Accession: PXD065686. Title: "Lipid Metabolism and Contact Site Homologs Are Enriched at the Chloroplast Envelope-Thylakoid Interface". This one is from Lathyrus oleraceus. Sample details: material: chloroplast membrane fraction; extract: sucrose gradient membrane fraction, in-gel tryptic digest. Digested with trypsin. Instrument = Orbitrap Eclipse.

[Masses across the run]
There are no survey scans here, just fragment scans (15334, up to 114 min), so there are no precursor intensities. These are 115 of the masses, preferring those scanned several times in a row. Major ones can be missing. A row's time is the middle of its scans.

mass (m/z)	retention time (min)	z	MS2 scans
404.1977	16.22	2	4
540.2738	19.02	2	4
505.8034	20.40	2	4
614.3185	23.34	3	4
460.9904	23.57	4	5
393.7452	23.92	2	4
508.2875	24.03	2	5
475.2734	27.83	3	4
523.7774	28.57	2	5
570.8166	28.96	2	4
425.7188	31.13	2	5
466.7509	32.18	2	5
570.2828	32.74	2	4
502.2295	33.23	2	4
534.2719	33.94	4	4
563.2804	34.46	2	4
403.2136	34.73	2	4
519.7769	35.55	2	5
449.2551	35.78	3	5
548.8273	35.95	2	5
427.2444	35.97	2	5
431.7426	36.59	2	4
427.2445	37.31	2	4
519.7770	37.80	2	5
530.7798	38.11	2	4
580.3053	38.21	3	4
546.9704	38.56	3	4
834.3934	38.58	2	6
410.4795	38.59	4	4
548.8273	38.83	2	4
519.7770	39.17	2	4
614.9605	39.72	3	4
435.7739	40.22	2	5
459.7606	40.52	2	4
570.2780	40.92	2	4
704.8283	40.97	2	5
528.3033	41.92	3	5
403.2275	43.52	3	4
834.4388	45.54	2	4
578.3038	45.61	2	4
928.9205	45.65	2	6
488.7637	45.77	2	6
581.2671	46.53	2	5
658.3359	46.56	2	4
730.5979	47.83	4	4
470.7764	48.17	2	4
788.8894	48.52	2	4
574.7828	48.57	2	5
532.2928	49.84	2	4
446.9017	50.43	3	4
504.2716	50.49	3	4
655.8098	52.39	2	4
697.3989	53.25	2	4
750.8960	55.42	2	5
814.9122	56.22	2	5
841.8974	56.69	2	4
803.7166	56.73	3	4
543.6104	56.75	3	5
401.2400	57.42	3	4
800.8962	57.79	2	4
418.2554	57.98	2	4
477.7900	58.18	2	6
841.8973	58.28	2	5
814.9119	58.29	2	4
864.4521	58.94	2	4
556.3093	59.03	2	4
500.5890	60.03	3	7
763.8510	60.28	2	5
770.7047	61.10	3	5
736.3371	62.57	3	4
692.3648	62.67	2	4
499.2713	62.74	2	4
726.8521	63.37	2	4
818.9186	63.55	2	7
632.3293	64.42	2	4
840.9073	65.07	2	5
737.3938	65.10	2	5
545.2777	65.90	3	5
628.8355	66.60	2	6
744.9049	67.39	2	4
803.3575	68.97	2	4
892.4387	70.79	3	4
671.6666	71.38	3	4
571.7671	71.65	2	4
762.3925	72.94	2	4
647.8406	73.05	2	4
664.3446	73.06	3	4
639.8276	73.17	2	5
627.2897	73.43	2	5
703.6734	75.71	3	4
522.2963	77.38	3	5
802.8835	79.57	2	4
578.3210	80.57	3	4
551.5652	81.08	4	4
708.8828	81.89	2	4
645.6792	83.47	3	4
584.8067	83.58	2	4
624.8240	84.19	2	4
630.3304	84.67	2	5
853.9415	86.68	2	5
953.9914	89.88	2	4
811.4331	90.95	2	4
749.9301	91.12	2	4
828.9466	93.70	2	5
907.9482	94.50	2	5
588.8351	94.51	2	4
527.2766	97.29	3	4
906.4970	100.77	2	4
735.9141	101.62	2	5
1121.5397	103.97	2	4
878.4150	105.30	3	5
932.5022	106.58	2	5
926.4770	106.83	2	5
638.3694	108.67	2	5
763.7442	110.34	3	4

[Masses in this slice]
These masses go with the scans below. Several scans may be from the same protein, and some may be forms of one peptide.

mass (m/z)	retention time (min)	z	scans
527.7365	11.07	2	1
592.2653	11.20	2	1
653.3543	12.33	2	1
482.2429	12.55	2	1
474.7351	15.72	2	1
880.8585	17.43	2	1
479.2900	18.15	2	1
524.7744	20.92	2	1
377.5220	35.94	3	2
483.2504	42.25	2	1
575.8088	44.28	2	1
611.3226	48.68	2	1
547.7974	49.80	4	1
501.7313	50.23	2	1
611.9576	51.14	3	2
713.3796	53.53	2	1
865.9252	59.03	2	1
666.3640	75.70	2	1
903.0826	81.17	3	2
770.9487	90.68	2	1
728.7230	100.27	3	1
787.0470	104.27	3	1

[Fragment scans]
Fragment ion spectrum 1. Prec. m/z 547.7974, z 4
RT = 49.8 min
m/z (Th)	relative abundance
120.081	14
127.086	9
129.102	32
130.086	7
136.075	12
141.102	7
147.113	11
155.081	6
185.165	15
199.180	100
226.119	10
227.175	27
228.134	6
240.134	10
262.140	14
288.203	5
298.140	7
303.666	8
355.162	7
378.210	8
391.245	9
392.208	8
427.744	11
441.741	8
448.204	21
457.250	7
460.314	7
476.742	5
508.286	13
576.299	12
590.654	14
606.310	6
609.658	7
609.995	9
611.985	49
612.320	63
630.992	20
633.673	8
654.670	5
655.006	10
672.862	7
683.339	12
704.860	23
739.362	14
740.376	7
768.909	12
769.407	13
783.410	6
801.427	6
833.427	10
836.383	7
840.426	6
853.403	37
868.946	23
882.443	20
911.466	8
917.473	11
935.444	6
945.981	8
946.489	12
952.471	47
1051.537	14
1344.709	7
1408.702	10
Fragment assignments:
mz,ion
147.11,y1 +K
262.14,y2 +D
448.20,y4 +GE
576.30,y5 +K
739.36,y6 +Y
853.40,y7 +N
952.47,y8 +V
476.74,y8^2
1051.54,y9 +V
1408.70,y12 +PM[+15.9949]I
704.86,y12^2
768.91,y13^2 +K
833.43,y14^2 +E
868.95,y15^2 +A
917.47,y16^2 +P
611.99,y16^3
945.98,y17^2 +G
630.99,y17^3
654.67,y18^3 +A
227.18,b2 +II
129.10,y1-H2O
130.09,y1-NH3
836.38,y7-NH3
935.44,y8-NH3
1344.71,y12-CH4SO
672.86,y12-CH4SO^2
801.43,y14-CH4SO^2
199.18,a2
127.09,internal-GP-CO
155.08,internal-GP
226.12,internal-AGP
298.14,internal-PAE
355.16,internal-GPAE
457.25,internal-PM[+15.9949]IV
136.08,imm(Y)
612.32,y16^3+i
655.01,y18^3+i
769.41,y13^2+i
946.49,y17^2+i
Possible sequences:
- IIAGPAEKPM[+15.9949]IVVNYKGEDK	99%

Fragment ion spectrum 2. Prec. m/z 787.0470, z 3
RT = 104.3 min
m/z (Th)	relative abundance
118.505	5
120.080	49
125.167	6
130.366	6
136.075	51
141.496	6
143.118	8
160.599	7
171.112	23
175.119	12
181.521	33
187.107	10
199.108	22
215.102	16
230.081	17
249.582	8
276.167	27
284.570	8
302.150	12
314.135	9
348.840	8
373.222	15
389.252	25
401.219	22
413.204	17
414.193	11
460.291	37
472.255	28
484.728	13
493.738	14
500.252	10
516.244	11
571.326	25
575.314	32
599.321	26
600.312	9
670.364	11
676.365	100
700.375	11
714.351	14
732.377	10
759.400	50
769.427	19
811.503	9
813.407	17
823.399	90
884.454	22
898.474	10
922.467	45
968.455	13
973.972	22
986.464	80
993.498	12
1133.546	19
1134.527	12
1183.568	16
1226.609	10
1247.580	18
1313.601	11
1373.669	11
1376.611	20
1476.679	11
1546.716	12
Fragment assignments:
mz,ion
175.12,y1 +R
276.17,y2 +T
389.25,y3 +I
460.29,y4 +A
575.31,y5 +D
676.37,y6 +T
823.40,y7 +M[+15.9949]
986.46,y8 +Y
493.74,y8^2
1133.55,y9 +F
1247.58,y10 +N
1376.61,y11 +E
1546.72,y13 +AV
973.97,y17^2
215.10,b2 +VD
413.20,b4 +PT
714.35,b7 +PFG
813.41,b8 +V
884.45,b9 +A
1226.61,b12 +VEN
1373.67,b13 +F
759.40,y7-CH4SO
922.47,y8-CH4SO
968.46,y8-H2O
484.73,y8-H2O^2
187.11,a2
143.12,internal-VA-CO
171.11,internal-VA
199.11,internal-PT
302.15,internal-PFG
314.14,internal-DPT
401.22,internal-PFGV
472.26,internal-PFGVA
500.25,internal-PTPFG
571.33,internal-PFGVAV
599.32,internal-PTPFGV
120.08,imm(F)
136.08,imm(Y)
Possible sequences:
- VDPTPFGVAVENFYM[+15.9949]TDAITR	99%

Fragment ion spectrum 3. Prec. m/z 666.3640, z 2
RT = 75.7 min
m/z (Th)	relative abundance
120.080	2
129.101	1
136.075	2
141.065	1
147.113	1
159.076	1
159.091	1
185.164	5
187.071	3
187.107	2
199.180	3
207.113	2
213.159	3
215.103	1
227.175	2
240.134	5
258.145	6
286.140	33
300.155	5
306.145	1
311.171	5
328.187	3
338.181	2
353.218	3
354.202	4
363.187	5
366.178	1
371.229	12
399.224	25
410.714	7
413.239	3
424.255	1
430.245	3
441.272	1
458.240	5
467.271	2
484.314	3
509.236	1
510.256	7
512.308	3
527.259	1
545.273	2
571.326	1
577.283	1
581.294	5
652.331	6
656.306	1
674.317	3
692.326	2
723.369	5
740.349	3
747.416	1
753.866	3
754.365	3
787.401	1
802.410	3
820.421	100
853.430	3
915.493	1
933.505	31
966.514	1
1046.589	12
Fragment assignments:
mz,ion
147.11,y1 +K
363.19,y3 +SE
510.26,y4 +F
581.29,y5 +A
652.33,y6 +A
723.37,y7 +A
820.42,y8 +P
410.71,y8^2
933.51,y9 +L
1046.59,y10 +I
187.07,b2 +AD
286.14,b3 +V
399.22,b4 +I
512.31,b5 +L
129.10,y1-H2O
802.41,y8-H2O
915.49,y9-H2O
159.08,a2
258.15,a3
371.23,a4
484.31,a5
185.16,internal-VI-CO
187.11,internal-DV-CO
199.18,internal-IL-CO
213.16,internal-VI
215.10,internal-DV
227.18,internal-IL
240.13,internal-PAA
306.15,internal-AFS
311.17,internal-PAAA
328.19,internal-DVI
353.22,internal-LPAA
441.27,internal-DVIL
458.24,internal-PAAAF
545.27,internal-PAAAFS
120.08,imm(F)
Possible sequences:
- ADVILPAAAFSEK	99%

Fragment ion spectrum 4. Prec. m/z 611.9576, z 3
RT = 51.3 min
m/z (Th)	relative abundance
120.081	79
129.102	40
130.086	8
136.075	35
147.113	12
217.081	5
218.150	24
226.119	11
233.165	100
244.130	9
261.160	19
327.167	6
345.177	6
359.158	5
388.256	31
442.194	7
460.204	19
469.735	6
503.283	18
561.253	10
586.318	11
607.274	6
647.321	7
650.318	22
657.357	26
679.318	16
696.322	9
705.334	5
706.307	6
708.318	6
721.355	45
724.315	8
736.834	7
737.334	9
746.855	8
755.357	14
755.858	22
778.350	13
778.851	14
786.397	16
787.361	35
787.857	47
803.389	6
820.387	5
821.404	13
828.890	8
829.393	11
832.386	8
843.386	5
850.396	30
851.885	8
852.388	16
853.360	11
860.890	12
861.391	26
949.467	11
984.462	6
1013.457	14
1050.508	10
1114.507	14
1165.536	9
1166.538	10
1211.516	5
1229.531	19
Fragment assignments:
mz,ion
147.11,y1 +K
218.15,y2 +A
388.26,y4 +GL
503.28,y5 +D
650.32,y6 +M[+15.9949]
721.36,y7 +A
850.40,y8 +E
1013.46,y9 +Y
1114.51,y10 +T
1229.53,y11 +D
679.32,y12^2 +K
736.83,y13^2 +D
787.36,y14^2 +T
860.89,y15^2 +F
261.16,b2 +LF
821.40,b7
984.46,b8 +Y
129.10,y1-H2O
130.09,y1-NH3
586.32,y6-CH4SO
657.36,y7-CH4SO
786.40,y8-CH4SO
832.39,y8-H2O
949.47,y9-CH4SO
1050.51,y10-CH4SO
1165.54,y11-CH4SO
1211.52,y11-H2O
647.32,y12-CH4SO^2
755.36,y14-CH4SO^2
778.35,y14-H2O^2
828.89,y15-CH4SO^2
851.89,y15-H2O^2
803.39,b7-H2O
1166.54,b10-H2O
233.17,a2
217.08,internal-TD
244.13,internal-DK
327.17,internal-TDK-H2O
345.18,internal-TDK
359.16,internal-DKD
460.20,internal-TDKD
120.08,imm(F)
136.08,imm(Y)
737.33,y13^2+i
755.86,y14-CH4SO^2+i
778.85,y14-H2O^2+i
787.86,y14^2+i
829.39,y15-CH4SO^2+i
Possible sequences:
- LFTDKDTYEAM[+15.9949]DGLAK	99%

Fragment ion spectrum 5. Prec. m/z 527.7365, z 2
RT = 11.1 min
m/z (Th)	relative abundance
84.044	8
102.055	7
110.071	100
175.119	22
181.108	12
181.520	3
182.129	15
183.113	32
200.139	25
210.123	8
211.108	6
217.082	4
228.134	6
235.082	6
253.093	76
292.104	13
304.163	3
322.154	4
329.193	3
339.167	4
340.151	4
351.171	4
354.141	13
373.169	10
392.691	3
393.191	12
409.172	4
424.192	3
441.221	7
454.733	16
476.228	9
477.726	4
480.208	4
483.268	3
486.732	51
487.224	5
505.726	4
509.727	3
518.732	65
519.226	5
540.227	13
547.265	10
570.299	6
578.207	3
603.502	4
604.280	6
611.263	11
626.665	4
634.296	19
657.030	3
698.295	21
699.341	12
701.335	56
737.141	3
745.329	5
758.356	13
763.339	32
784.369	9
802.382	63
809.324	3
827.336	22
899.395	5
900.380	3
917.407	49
Fragment assignments:
mz,ion
175.12,y1 +R
304.16,y2 +E
441.22,y3 +H
604.28,y4 +Y
701.34,y5 +P
351.17,y5^2
802.38,y6 +T
917.41,y7 +D
253.09,b2 +HD
354.14,b3 +T
424.19,y3-NH3
784.37,y6-H2O
392.69,y6-H2O^2
899.40,y7-H2O
900.38,y7-NH3
235.08,b2-H2O
518.73,p-H2O^2
519.23,p-NH3^2
217.08,internal-DT
84.04,imm(E-H2O)
102.06,imm(E)
110.07,imm(H)
Possible sequences:
- HDTPYHER	99%

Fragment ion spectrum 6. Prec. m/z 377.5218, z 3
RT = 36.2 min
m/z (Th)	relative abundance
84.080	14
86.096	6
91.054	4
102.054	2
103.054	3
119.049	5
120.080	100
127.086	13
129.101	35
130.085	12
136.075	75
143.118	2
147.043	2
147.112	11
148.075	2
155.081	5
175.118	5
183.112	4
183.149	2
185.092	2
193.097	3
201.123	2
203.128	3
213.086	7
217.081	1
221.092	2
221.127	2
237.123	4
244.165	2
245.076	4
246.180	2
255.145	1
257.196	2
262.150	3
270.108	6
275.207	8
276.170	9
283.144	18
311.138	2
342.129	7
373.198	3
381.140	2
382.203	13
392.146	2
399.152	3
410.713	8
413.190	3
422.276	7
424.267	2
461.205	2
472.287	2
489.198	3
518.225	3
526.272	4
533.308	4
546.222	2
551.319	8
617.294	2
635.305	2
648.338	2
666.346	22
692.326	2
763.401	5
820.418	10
Fragment assignments:
mz,ion
147.11,y1 +K
275.21,y2 +K
422.28,y3 +F
551.32,y4 +E
666.35,y5 +D
763.40,y6 +P
382.20,y6^2
820.42,y7 +G
410.71,y7^2
311.14,b2 +FY
129.10,y1-H2O
130.09,y1-NH3
257.20,y2-H2O
203.13,y3-NH3^2
533.31,y4-H2O
648.34,y5-H2O
373.20,y6-H2O^2
283.14,a2
127.09,internal-GP-CO
155.08,internal-GP
185.09,internal-PD-CO
193.10,internal-YG-CO
213.09,internal-PD
217.08,internal-DE-CO
221.09,internal-YG
245.08,internal-DE
270.11,internal-GPD
276.17,internal-FK
342.13,internal-PDE
392.15,internal-DEF
399.15,internal-GPDE
489.20,internal-PDEF
617.29,internal-PDEFK
84.08,imm(K-NH3)
102.05,imm(E)
120.08,imm(F)
136.08,imm(Y)
Possible sequences:
- FYGPDEFKK	99%

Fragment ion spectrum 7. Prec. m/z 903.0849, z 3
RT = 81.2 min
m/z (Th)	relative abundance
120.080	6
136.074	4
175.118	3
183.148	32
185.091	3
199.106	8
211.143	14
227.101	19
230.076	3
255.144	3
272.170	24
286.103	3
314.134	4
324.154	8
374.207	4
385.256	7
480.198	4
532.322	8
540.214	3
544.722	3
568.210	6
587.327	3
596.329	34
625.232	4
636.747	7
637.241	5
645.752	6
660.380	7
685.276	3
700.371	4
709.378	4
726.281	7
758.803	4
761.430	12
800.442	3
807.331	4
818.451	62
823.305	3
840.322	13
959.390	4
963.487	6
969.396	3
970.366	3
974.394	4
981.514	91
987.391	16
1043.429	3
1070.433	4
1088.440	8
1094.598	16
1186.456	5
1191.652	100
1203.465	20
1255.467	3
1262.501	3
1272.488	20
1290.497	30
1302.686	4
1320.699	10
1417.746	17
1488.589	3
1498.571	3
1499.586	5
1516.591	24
Fragment assignments:
mz,ion
175.12,y1 +R
272.17,y2 +P
385.26,y3 +L
532.32,y4 +F
660.38,y5 +Q
761.43,y6 +T
818.45,y7 +G
981.51,y8 +Y
1094.60,y9 +I
1191.65,y10 +P
596.33,y10^2
1320.70,y11 +E
1417.75,y12 +P
709.38,y12^2
230.08,b2 +ND
568.21,b5 +NSH
625.23,b6 +G
726.28,b7 +T
840.32,b8 +N
987.39,b9 +F
1088.44,b10 +T
544.72,b10^2
1203.47,b11 +D
1290.50,b12 +S
645.75,b12^2
1516.59,b14 +PE
758.80,b14^2
807.33,b15^2 +P
255.14,y2-NH3
800.44,y7-H2O
587.33,y10-H2O^2
1302.69,y11-H2O
700.37,y12-H2O^2
970.37,b9-NH3
1070.43,b10-H2O
1272.49,b12-H2O
636.75,b12-H2O^2
637.24,b12-NH3^2
685.28,b13-H2O^2
1498.57,b14-H2O
540.21,a5
959.39,a9
1262.50,a12
1488.59,a14
183.15,internal-PI-CO
185.09,internal-SP
199.11,internal-PE-CO
211.14,internal-PI
227.10,internal-PE
314.13,internal-SPE
324.15,internal-PEP
374.21,internal-PIY
120.08,imm(F)
136.07,imm(Y)
1499.59,b14-H2O+i
Possible sequences:
- NDNSHGTNFTDSPEPIYGTQFLPR	99%

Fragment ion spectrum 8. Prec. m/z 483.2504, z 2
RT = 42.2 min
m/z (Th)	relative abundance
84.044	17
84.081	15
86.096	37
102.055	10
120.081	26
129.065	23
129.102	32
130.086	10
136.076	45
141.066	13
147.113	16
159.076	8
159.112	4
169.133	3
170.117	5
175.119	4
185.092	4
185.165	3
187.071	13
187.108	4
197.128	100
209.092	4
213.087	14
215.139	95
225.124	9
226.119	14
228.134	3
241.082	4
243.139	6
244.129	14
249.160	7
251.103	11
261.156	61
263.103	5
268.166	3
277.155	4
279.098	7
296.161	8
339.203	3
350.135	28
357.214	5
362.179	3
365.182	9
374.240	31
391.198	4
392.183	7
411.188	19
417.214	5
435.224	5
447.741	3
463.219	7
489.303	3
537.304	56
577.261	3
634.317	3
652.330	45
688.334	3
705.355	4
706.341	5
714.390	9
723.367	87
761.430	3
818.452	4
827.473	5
Fragment assignments:
mz,ion
147.11,y1 +K
261.16,y2 +N
374.24,y3 +L
537.30,y4 +Y
652.33,y5 +D
723.37,y6 +A
129.10,y1-H2O
130.09,y1-NH3
244.13,y2-NH3
357.21,y3-NH3
634.32,y5-H2O
706.34,y6-NH3
225.12,b2-H2O
296.16,b3-H2O
411.19,b4-H2O
102.06,a1
215.14,a2
159.08,internal-AD-CO
187.07,internal-AD
228.13,internal-LN
249.16,internal-YL-CO
251.10,internal-DY-CO
277.16,internal-YL
279.10,internal-DY
350.14,internal-ADY
391.20,internal-YLN
392.18,internal-DYL
463.22,internal-IADY
84.04,imm(E-H2O)
84.08,imm(K-NH3)
86.10,imm(L/I)
136.08,imm(Y)
Possible sequences:
- EIADYLNK	99%

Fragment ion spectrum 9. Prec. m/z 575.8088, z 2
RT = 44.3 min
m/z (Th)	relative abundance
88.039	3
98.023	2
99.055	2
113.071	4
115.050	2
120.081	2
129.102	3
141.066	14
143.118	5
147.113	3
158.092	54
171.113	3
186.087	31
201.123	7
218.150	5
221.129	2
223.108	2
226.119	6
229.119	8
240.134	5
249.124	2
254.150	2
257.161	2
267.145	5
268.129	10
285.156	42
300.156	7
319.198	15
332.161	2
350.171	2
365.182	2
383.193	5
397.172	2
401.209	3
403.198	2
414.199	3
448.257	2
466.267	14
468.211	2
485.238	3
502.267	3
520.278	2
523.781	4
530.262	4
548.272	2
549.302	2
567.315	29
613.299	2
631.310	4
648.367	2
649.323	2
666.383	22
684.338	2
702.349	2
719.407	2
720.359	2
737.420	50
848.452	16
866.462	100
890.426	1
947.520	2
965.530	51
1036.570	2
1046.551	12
Fragment assignments:
mz,ion
147.11,y1 +K
218.15,y2 +A
319.20,y3 +T
466.27,y4 +F
567.32,y5 +T
666.38,y6 +V
737.42,y7 +A
866.46,y8 +E
965.53,y9 +V
1036.57,y10 +A
186.09,b2 +NA
285.16,b3 +V
414.20,b4 +E
485.24,b5 +A
129.10,y1-H2O
201.12,y2-NH3
448.26,y4-H2O
549.30,y5-H2O
648.37,y6-H2O
719.41,y7-H2O
848.45,y8-H2O
947.52,y9-H2O
267.15,b3-H2O
268.13,b3-NH3
397.17,b4-NH3
468.21,b5-NH3
158.09,a2
257.16,a3
143.12,internal-AV-CO
171.11,internal-AV
221.13,internal-TF-CO
229.12,internal-VE
249.12,internal-TF
300.16,internal-AVE
332.16,internal-TFT-H2O
350.17,internal-TFT
120.08,imm(F)
Possible sequences:
- NAVEAVTFTAK	99%

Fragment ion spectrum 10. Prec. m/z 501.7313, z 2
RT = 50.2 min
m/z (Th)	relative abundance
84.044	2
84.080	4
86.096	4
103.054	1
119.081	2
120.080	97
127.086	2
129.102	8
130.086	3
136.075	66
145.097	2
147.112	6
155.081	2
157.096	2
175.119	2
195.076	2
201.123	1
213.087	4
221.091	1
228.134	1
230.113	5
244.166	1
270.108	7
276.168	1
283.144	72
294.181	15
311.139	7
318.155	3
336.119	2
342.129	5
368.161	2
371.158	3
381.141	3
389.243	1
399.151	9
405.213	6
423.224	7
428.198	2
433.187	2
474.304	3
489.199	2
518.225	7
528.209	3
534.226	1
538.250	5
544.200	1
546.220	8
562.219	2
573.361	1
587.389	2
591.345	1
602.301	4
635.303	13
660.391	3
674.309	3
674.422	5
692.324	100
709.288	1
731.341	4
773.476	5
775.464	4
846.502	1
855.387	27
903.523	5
Compared with scan 6, this peptide measures about 128.10 Da lighter. Shared peaks include that scan's b2 and y1. Shifted by that mass, divided by the ion's charge: that scan's y3 to 294.18 (y2 here), y4 to 423.22 (y3 here), y5 to 538.25 (y4 here), y6 to 635.30 (y5 here), y6^2 to 318.16 (y5^2 here).
Fragment assignments:
mz,ion
147.11,y1 +K
294.18,y2 +F
423.22,y3 +E
538.25,y4 +D
635.30,y5 +P
318.16,y5^2
692.32,y6 +G
855.39,y7 +Y
428.20,y7^2
311.14,b2 +FY
368.16,b3 +G
709.29,b6 +PDE
129.10,y1-H2O
130.09,y1-NH3
276.17,y2-H2O
405.21,y3-H2O
674.31,y6-H2O
283.14,a2
127.09,internal-GP-CO
155.08,internal-GP
213.09,internal-PD
221.09,internal-YG
270.11,internal-GPD
342.13,internal-PDE
399.15,internal-GPDE
489.20,internal-PDEF
84.04,imm(E-H2O)
84.08,imm(K-NH3)
120.08,imm(F)
136.08,imm(Y)
Possible sequences:
- FYGPDEFK	99%

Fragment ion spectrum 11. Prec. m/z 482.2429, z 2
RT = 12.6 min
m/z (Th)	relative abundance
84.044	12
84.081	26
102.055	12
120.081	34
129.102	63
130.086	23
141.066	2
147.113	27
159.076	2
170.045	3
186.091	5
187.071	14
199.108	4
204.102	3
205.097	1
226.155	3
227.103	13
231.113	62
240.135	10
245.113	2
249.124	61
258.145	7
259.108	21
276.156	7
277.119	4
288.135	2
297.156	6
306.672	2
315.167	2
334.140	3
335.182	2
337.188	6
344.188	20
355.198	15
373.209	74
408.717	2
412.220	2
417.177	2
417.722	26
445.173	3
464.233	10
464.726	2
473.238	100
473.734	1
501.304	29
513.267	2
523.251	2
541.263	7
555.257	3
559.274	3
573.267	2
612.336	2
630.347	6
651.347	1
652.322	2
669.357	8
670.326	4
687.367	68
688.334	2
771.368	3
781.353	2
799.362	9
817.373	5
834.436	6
Fragment assignments:
mz,ion
147.11,y1 +K
276.16,y2 +E
373.21,y3 +P
501.30,y4 +K
630.35,y5 +E
687.37,y6 +G
344.19,y6^2
834.44,y7 +F
417.72,y7^2
277.12,b2 +EF
334.14,b3 +G
688.33,b6 +EKP
817.37,b7 +E
129.10,y1-H2O
130.09,y1-NH3
258.15,y2-H2O
355.20,y3-H2O
612.34,y5-H2O
306.67,y5-H2O^2
669.36,y6-H2O
335.18,y6-H2O^2
408.72,y7-H2O^2
259.11,b2-H2O
445.17,b4-H2O
573.27,b5-H2O
670.33,b6-H2O
799.36,b7-H2O
102.06,a1
249.12,a2
473.24,p-H2O^2
473.73,p-NH3^2
159.08,internal-GE-CO
187.07,internal-GE
199.11,internal-PE-CO
205.10,internal-FG
226.16,internal-KP
227.10,internal-PE
297.16,internal-GEK-H2O
315.17,internal-GEK
412.22,internal-GEKP
84.04,imm(E-H2O)
84.08,imm(K-NH3)
120.08,imm(F)
Possible sequences:
- EFGEKPEK	99%

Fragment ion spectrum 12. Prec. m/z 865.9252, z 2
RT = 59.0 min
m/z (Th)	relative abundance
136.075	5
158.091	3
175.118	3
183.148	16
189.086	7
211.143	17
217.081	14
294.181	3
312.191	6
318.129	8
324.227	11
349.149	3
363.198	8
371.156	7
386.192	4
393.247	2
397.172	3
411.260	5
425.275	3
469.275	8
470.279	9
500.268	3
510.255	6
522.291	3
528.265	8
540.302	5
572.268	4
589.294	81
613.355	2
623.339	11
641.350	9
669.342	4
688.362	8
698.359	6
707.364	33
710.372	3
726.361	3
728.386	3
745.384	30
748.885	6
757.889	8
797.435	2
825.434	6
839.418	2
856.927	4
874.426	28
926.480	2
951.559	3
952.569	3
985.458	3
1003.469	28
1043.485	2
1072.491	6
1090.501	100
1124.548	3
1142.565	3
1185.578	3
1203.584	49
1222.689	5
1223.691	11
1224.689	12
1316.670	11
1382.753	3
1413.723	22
Fragment assignments:
mz,ion
175.12,y1 +R
363.20,y3 +ST
589.29,y5 +PE
688.36,y6 +V
745.38,y7 +G
874.43,y8 +E
1003.47,y9 +E
1090.50,y10 +S
1203.58,y11 +L
1316.67,y12 +L
1413.72,y13 +P
707.36,y13^2
757.89,y14^2 +T
217.08,b2 +SE
318.13,b3 +T
528.27,b5 +PL
641.35,b6 +L
728.39,b7 +S
1043.49,b10 +EEG
1142.57,b11 +V
158.09,y1-NH3
572.27,y5-NH3
985.46,y9-H2O
1072.49,y10-H2O
1185.58,y11-H2O
698.36,y13-H2O^2
748.89,y14-H2O^2
397.17,b4-H2O
510.26,b5-H2O
623.34,b6-H2O
710.37,b7-H2O
839.42,b8-H2O
1124.55,b11-H2O
189.09,a2
500.27,a5
613.36,a6
856.93,p-H2O^2
183.15,internal-PL-CO
211.14,internal-PL
294.18,internal-TPL-H2O
312.19,internal-TPL
324.23,internal-PLL
411.26,internal-PLLS
425.28,internal-TPLL
540.30,internal-PLLSE
669.34,internal-PLLSEE
Possible sequences:
- SETPLLSEEGVPESTR	99%

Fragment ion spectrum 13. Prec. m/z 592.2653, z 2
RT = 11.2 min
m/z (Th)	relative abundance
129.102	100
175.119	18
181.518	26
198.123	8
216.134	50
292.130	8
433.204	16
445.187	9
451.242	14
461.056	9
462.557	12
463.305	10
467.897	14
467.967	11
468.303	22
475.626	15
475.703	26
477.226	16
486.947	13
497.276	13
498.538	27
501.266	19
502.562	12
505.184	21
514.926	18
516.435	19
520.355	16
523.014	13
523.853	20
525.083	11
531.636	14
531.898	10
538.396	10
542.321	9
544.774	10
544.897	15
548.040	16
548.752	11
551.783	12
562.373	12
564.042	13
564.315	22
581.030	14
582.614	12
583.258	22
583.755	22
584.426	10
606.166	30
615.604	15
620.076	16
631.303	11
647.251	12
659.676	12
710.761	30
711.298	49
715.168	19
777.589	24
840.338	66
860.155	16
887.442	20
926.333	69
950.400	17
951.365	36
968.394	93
Fragment assignments:
mz,ion
175.12,y1 +R
433.20,y3 +EE
711.30,y5 +YD
840.34,y6 +E
968.39,y7 +Q
548.75,y8^2 +K
216.13,b2 +SK
951.37,y7-NH3
198.12,b2-H2O
583.26,p-H2O^2
583.76,p-NH3^2
Possible sequences:
- SKQEYDEER	99%

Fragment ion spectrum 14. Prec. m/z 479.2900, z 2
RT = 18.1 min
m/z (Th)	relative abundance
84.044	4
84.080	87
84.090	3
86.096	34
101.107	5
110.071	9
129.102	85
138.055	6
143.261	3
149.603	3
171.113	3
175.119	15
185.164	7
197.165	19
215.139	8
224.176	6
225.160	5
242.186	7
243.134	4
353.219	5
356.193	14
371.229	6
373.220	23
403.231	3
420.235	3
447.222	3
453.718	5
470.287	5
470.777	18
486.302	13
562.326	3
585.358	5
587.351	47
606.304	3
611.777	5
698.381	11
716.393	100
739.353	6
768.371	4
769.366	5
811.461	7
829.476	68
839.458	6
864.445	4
Fragment assignments:
mz,ion
175.12,y1 +R
373.22,y3 +PT
486.30,y4 +L
587.35,y5 +T
716.39,y6 +E
829.48,y7 +L
242.19,b2 +KL
371.23,b3 +E
585.36,b5 +TL
356.19,y3-NH3
698.38,y6-H2O
811.46,y7-H2O
224.18,b2-H2O
225.16,b2-NH3
353.22,b3-H2O
101.11,a1
470.29,p-H2O^2
470.78,p-NH3^2
215.14,internal-TL
243.13,internal-LE
84.04,imm(E-H2O)
84.08,imm(K-NH3)
86.10,imm(L/I)
Possible sequences:
- KLETLPTR	99%

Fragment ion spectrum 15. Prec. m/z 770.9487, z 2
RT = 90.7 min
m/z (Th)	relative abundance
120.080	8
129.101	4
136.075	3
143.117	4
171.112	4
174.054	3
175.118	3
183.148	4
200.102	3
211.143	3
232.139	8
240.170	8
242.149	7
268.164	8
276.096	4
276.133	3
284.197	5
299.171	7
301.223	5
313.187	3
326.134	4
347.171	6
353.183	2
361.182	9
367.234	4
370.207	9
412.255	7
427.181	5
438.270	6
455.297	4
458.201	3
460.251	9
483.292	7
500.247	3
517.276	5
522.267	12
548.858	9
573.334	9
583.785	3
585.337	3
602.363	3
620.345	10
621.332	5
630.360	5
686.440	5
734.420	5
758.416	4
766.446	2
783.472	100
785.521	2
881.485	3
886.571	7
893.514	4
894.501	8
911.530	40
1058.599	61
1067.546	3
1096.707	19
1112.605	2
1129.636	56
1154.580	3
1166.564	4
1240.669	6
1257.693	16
Fragment assignments:
mz,ion
175.12,y1 +R
232.14,y2 +G
361.18,y3 +E
460.25,y4 +V
573.33,y5 +L
783.47,y7 +PI
911.53,y8 +Q
1058.60,y9 +F
1129.64,y10 +A
1257.69,y11 +Q
171.11,b2 +LG
284.20,b3 +I
412.26,b4 +Q
483.29,b5 +A
630.36,b6 +F
758.42,b7 +Q
766.45,y7-NH3
893.51,y8-H2O
894.50,y8-NH3
1112.61,y10-NH3
1240.67,y11-NH3
620.35,y11-H2O^2
143.12,a2
455.30,a5
602.36,a6
183.15,internal-PI-CO
200.10,internal-QA
211.14,internal-PI
242.15,internal-IQ
276.13,internal-FQ
299.17,internal-GIQ
313.19,internal-IQA
347.17,internal-QAF
370.21,internal-GIQA
120.08,imm(F)
Possible sequences:
- LGIQAFQPILVEGR	99%

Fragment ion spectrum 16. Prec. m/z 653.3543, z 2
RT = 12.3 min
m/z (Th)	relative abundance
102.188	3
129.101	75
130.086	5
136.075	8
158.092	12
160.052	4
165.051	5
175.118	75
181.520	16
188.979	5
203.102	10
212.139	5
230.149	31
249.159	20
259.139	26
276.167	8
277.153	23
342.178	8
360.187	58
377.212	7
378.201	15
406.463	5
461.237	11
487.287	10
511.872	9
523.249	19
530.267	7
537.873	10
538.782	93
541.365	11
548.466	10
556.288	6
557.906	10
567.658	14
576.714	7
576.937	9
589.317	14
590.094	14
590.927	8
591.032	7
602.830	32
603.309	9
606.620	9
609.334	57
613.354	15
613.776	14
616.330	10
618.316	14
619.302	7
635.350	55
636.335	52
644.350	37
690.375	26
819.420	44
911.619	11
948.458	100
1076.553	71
Fragment assignments:
mz,ion
175.12,y1 +R
690.38,y6
819.42,y7 +E
948.46,y8 +E
1076.55,y9 +K
538.78,y9^2
602.83,y10^2 +K
230.15,b2 +TK
487.29,b4 +KE
616.33,b5 +E
158.09,y1-NH3
530.27,y9-NH3^2
212.14,b2-H2O
644.35,p-H2O^2
Possible sequences:
- TKKEETVESVR	99%

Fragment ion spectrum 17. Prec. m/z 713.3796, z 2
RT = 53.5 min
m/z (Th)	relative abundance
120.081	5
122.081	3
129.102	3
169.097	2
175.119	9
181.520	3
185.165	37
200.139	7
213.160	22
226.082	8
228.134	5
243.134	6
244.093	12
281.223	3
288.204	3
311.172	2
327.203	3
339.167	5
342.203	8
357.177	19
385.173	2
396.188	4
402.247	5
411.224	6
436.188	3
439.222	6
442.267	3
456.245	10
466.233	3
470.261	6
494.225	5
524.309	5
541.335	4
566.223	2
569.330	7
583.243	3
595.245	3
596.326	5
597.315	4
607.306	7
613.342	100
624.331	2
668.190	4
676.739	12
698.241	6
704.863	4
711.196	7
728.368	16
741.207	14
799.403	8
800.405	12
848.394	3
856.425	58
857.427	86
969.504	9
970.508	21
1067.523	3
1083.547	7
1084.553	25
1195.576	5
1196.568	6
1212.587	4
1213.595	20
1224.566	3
Fragment assignments: no ion series assigned
Possible sequences: unknown
Seems to contain ions of: VLENLGADPNNIR, charge 2, m/z 712.88; its peaks: y1 175.12, b2 213.16, y2 288.20, b3 342.20, y3 402.25, b4 456.25, b5 569.33, y5 613.34, y6 728.37, y7 799.40, y8 856.43, y10 1083.55

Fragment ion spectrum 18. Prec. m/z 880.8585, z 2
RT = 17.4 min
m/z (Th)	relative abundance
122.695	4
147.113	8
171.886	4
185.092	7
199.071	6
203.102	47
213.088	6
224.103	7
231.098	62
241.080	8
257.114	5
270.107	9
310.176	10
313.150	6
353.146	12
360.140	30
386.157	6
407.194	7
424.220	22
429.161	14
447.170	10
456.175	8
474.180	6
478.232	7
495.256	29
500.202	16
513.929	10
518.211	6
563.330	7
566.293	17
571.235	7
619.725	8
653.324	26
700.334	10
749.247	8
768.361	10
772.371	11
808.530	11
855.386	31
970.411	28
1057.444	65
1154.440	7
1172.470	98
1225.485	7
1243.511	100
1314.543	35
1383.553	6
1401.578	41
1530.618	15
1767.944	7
Fragment assignments:
mz,ion
147.11,y1 +K
310.18,y2 +Y
424.22,y3 +N
495.26,y4 +A
566.29,y5 +A
653.32,y6 +S
855.39,y8 +SD
970.41,y9 +D
1057.44,y10 +S
1172.47,y11 +D
1243.51,y12 +A
1314.54,y13 +A
1401.58,y14 +S
1530.62,y15 +E
231.10,b2 +TE
360.14,b3 +E
447.17,b4 +S
518.21,b5 +A
407.19,y3-NH3
478.23,y4-NH3
213.09,b2-H2O
429.16,b4-H2O
500.20,b5-H2O
571.24,b6-H2O
203.10,a2
Possible sequences:
- TEESAADSDSDSAANYK	99%

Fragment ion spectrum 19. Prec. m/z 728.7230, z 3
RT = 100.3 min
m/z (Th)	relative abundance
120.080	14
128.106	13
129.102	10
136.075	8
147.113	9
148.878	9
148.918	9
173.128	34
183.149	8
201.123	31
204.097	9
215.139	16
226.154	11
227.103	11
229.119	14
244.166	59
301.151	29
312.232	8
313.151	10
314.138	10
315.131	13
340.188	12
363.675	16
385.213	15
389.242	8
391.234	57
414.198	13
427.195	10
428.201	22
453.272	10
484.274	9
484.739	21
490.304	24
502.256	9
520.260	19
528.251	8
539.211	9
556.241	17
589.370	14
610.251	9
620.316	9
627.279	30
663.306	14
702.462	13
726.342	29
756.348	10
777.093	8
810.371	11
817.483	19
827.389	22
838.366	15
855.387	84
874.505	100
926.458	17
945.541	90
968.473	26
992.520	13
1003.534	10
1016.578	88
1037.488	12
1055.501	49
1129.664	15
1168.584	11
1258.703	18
Fragment assignments:
mz,ion
147.11,y1 +K
244.17,y2 +P
391.23,y3 +F
490.30,y4 +V
589.37,y5 +V
702.46,y6 +L
817.48,y7 +D
874.51,y8 +G
945.54,y9 +A
1016.58,y10 +A
1129.66,y11 +I
1258.70,y12 +E
992.52,y20^2
201.12,b2 +VT
385.21,b4 +PS
756.35,b8
827.39,b9 +A
926.46,b10 +V
1055.50,b11 +E
1168.58,b12 +I
129.10,y1-H2O
226.15,y2-H2O
810.37,b9-NH3
1037.49,b11-H2O
173.13,a2
229.12,internal-VE
313.15,internal-PSGA
315.13,internal-ANE
414.20,internal-NEAV
427.20,internal-PSGAN
556.24,internal-PSGANE
120.08,imm(F)
Possible sequences:
- VTPSGANEAVEIAAGDLVVFPK	99%

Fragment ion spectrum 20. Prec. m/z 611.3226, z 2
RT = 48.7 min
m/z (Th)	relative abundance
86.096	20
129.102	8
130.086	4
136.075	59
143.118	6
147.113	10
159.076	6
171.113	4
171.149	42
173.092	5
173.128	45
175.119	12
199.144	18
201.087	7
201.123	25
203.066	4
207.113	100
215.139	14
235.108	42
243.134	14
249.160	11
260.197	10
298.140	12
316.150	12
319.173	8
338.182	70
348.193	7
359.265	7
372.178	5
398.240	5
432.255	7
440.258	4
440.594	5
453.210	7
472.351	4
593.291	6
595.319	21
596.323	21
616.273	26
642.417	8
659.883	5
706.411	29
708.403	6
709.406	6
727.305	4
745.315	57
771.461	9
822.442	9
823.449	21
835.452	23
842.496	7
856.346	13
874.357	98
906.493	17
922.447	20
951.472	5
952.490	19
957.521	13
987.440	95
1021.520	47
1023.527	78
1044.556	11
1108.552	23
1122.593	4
Fragment assignments:
mz,ion
147.11,y1 +K
260.20,y2 +L
359.27,y3 +V
472.35,y4 +I
706.41,y6 +SM[+15.9949]
835.45,y7 +E
906.49,y8 +A
1021.52,y9 +D
1108.55,y10 +S
201.12,b2 +LS
316.15,b3 +D
129.10,y1-H2O
130.09,y1-NH3
642.42,y6-CH4SO
771.46,y7-CH4SO
842.50,y8-CH4SO
957.52,y9-CH4SO
1044.56,y10-CH4SO
298.14,b3-H2O
173.13,a2
86.10,imm(L/I)
Possible sequences:
- LSDAESM[+15.9949]IVLK	99%
Another precursor seems to contribute: AYLEEYDYR, charge 2, m/z 611.27; its peaks: y1 175.12, b2 235.11, y2 338.18, b3 348.19, y3 453.21, y4 616.27, y5 745.32, y6 874.36, y7 987.44

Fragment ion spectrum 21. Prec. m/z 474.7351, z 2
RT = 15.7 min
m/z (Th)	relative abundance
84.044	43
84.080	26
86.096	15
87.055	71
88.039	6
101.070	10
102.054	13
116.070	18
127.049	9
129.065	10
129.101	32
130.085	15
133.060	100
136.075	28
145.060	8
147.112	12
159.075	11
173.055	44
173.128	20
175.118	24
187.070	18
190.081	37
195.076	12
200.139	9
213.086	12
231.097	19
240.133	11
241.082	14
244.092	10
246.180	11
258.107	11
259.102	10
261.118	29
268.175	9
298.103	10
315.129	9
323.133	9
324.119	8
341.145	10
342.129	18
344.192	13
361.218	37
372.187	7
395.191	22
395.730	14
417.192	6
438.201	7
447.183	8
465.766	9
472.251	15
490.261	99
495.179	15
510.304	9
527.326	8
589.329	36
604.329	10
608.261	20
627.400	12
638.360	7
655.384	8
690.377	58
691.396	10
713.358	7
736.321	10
Fragment assignments:
mz,ion
175.12,y1 +R
361.22,y3 +SV
490.26,y4 +E
589.33,y5 +V
690.38,y6 +T
344.19,y3-NH3
472.25,y4-H2O
241.08,b2-H2O
342.13,b3-H2O
102.05,a1
231.10,a2
84.04,imm(E-H2O)
Possible sequences:
- EETVESVR	99%
Another precursor seems to contribute: GSNLEGEAGN, charge 2, m/z 474.21; its peaks: y1 133.06, b2 145.06, y2 190.08, b3 259.10, y3 261.12, b4 372.19, y5 447.18

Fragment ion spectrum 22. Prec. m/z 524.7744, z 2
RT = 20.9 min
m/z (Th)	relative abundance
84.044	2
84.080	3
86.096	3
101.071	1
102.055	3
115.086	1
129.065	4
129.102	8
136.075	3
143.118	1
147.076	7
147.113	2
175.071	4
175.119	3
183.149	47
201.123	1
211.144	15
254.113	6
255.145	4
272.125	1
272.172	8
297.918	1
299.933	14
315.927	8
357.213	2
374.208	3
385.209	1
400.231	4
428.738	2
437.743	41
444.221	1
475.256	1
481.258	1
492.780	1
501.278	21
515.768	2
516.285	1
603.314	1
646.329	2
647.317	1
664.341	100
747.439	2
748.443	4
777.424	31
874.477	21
Fragment assignments:
mz,ion
175.12,y1 +R
272.17,y2 +P
400.23,y3 +Q
501.28,y4 +T
664.34,y5 +Y
777.42,y6 +I
874.48,y7 +P
437.74,y7^2
481.26,y8^2 +S
175.07,b2 +SS
272.13,b3 +P
385.21,b4 +I
255.15,y2-NH3
646.33,y5-H2O
647.32,y5-NH3
428.74,y7-H2O^2
254.11,b3-H2O
147.08,a2
357.21,a4
515.77,p-H2O^2
183.15,internal-PI-CO
211.14,internal-PI
374.21,internal-PIY
475.26,internal-PIYT
603.31,internal-PIYTQ
84.04,imm(Q-NH3)
86.10,imm(L/I)
101.07,imm(Q)
136.08,imm(Y)
Possible sequences:
- SSPIYTQPR	99%

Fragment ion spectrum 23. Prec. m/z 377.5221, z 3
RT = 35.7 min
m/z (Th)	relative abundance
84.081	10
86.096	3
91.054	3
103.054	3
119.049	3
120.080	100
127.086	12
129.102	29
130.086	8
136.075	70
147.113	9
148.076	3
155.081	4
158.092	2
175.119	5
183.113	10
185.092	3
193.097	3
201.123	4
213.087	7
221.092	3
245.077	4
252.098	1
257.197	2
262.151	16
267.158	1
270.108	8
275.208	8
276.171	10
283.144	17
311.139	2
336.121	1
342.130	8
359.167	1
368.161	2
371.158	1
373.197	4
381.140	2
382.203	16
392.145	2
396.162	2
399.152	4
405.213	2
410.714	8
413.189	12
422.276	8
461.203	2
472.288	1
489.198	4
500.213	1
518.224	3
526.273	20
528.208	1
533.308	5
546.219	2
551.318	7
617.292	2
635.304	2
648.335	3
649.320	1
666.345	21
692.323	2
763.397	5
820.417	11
Same precursor as scan 6 and at about the same time. Recurring here: that scan's y2, y3, y4, y5, y6, y6^2, y7 and y7^2.
Fragment assignments:
mz,ion
147.11,y1 +K
275.21,y2 +K
422.28,y3 +F
551.32,y4 +E
666.35,y5 +D
763.40,y6 +P
382.20,y6^2
820.42,y7 +G
410.71,y7^2
311.14,b2 +FY
368.16,b3 +G
129.10,y1-H2O
130.09,y1-NH3
257.20,y2-H2O
533.31,y4-H2O
267.16,y4-H2O^2
648.34,y5-H2O
649.32,y5-NH3
373.20,y6-H2O^2
283.14,a2
127.09,internal-GP-CO
155.08,internal-GP
185.09,internal-PD-CO
193.10,internal-YG-CO
213.09,internal-PD
221.09,internal-YG
245.08,internal-DE
270.11,internal-GPD
276.17,internal-FK
342.13,internal-PDE
392.15,internal-DEF
399.15,internal-GPDE
405.21,internal-EFK
489.20,internal-PDEF
617.29,internal-PDEFK
84.08,imm(K-NH3)
120.08,imm(F)
136.08,imm(Y)
Possible sequences:
- FYGPDEFKK	99%

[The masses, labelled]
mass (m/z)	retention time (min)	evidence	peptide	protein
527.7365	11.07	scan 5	HDTPYHER	Protein TIC 100 (A0A9D4X3G5)
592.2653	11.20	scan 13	SKQEYDEER	peptidylprolyl isomerase (A0A9D5B8B1)
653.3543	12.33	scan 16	TKKEETVESVR	Large ribosomal subunit protein uL10c (A0A9D4X4R9)
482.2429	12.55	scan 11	EFGEKPEK	Protein TIC 100 (A0A9D4X3G5)
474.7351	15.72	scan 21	EETVESVR	Large ribosomal subunit protein uL10c (A0A9D4X4R9)
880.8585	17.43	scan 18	TEESAADSDSDSAANYK	Protein TIC 100 (A0A9D4X3G5)
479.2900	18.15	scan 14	KLETLPTR	Large ribosomal subunit protein uL10c (A0A9D4X4R9)
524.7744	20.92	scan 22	SSPIYTQPR	Glucose-1-phosphate adenylyltransferase (A0A9D5AFT4)
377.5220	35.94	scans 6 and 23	FYGPDEFKK	Large ribosomal subunit protein uL10c (A0A9D4X4R9)
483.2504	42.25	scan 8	EIADYLNK	Preprotein translocase subunit scy2 (A0A9D5AWC1)
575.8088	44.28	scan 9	NAVEAVTFTAK	PDZ domain-containing protein (A0A9D4VWN6)
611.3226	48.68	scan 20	LSDAESM[+15.9949]IVLK	NADH dehydrogenase [ubiquinone] iron-sulfur protein 1, mitochondrial (A0A9D4WSZ6)
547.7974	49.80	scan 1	IIAGPAEKPM[+15.9949]IVVNYKGEDK	Mediator of RNA polymerase II transcription subunit 37c (A0A9D4XTA7)
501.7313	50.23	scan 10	FYGPDEFK	Large ribosomal subunit protein uL10c (A0A9D4X4R9)
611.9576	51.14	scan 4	LFTDKDTYEAM[+15.9949]DGLAK	SIR
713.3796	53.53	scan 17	not assigned	-
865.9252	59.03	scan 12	SETPLLSEEGVPESTR	Preprotein translocase subunit scy2 (A0A9D5AWC1)
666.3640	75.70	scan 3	ADVILPAAAFSEK	NADH dehydrogenase [ubiquinone] iron-sulfur protein 1, mitochondrial (A0A9D4WSZ6)
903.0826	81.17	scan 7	NDNSHGTNFTDSPEPIYGTQFLPR	SIR
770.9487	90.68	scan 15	LGIQAFQPILVEGR	rpoC1
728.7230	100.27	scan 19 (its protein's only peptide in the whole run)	VTPSGANEAVEIAAGDLVVFPK	(S)-ureidoglycine aminohydrolase cupin domain-containing protein (A0A9D4WBI4) (rests on one peptide)
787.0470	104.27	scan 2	VDPTPFGVAVENFYM[+15.9949]TDAITR	NADH dehydrogenase [ubiquinone] iron-sulfur protein 1, mitochondrial (A0A9D4WSZ6)

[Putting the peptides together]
- Scans 2, 3 and 20: 3 peptides of NADH dehydrogenase [ubiquinone] iron-sulfur protein 1, mitochondrial (KIW84_053522, A0A9D4WSZ6). These scans cover residues 389-399, 616-628 and 712-732 of its 747 residues.
- Scans 4 and 7: 2 peptides of Sulfite reductase [ferredoxin], chloroplastic (SIR, Q75NZ0). These scans cover residues 253-276 and 643-658 of its 685 residues.
- Scans 5, 11 and 18: 3 peptides of Protein TIC 100 (KIW84_057159, A0A9D4X3G5). These scans cover residues 52-68, 297-304 and 310-317 of its 829 residues.
- Scans 6, 10, 14, 16, 21 and 23: 5 peptides of Large ribosomal subunit protein uL10c (KIW84_040229, A0A9D4X4R9). These scans cover residues 58-68 and 171-186 of its 235 residues.
- Scans 8 and 12: 2 peptides of Preprotein translocase subunit scy2 (KIW84_032227, A0A9D5AWC1). These scans cover residues 63-78 and 455-462 of its 555 residues.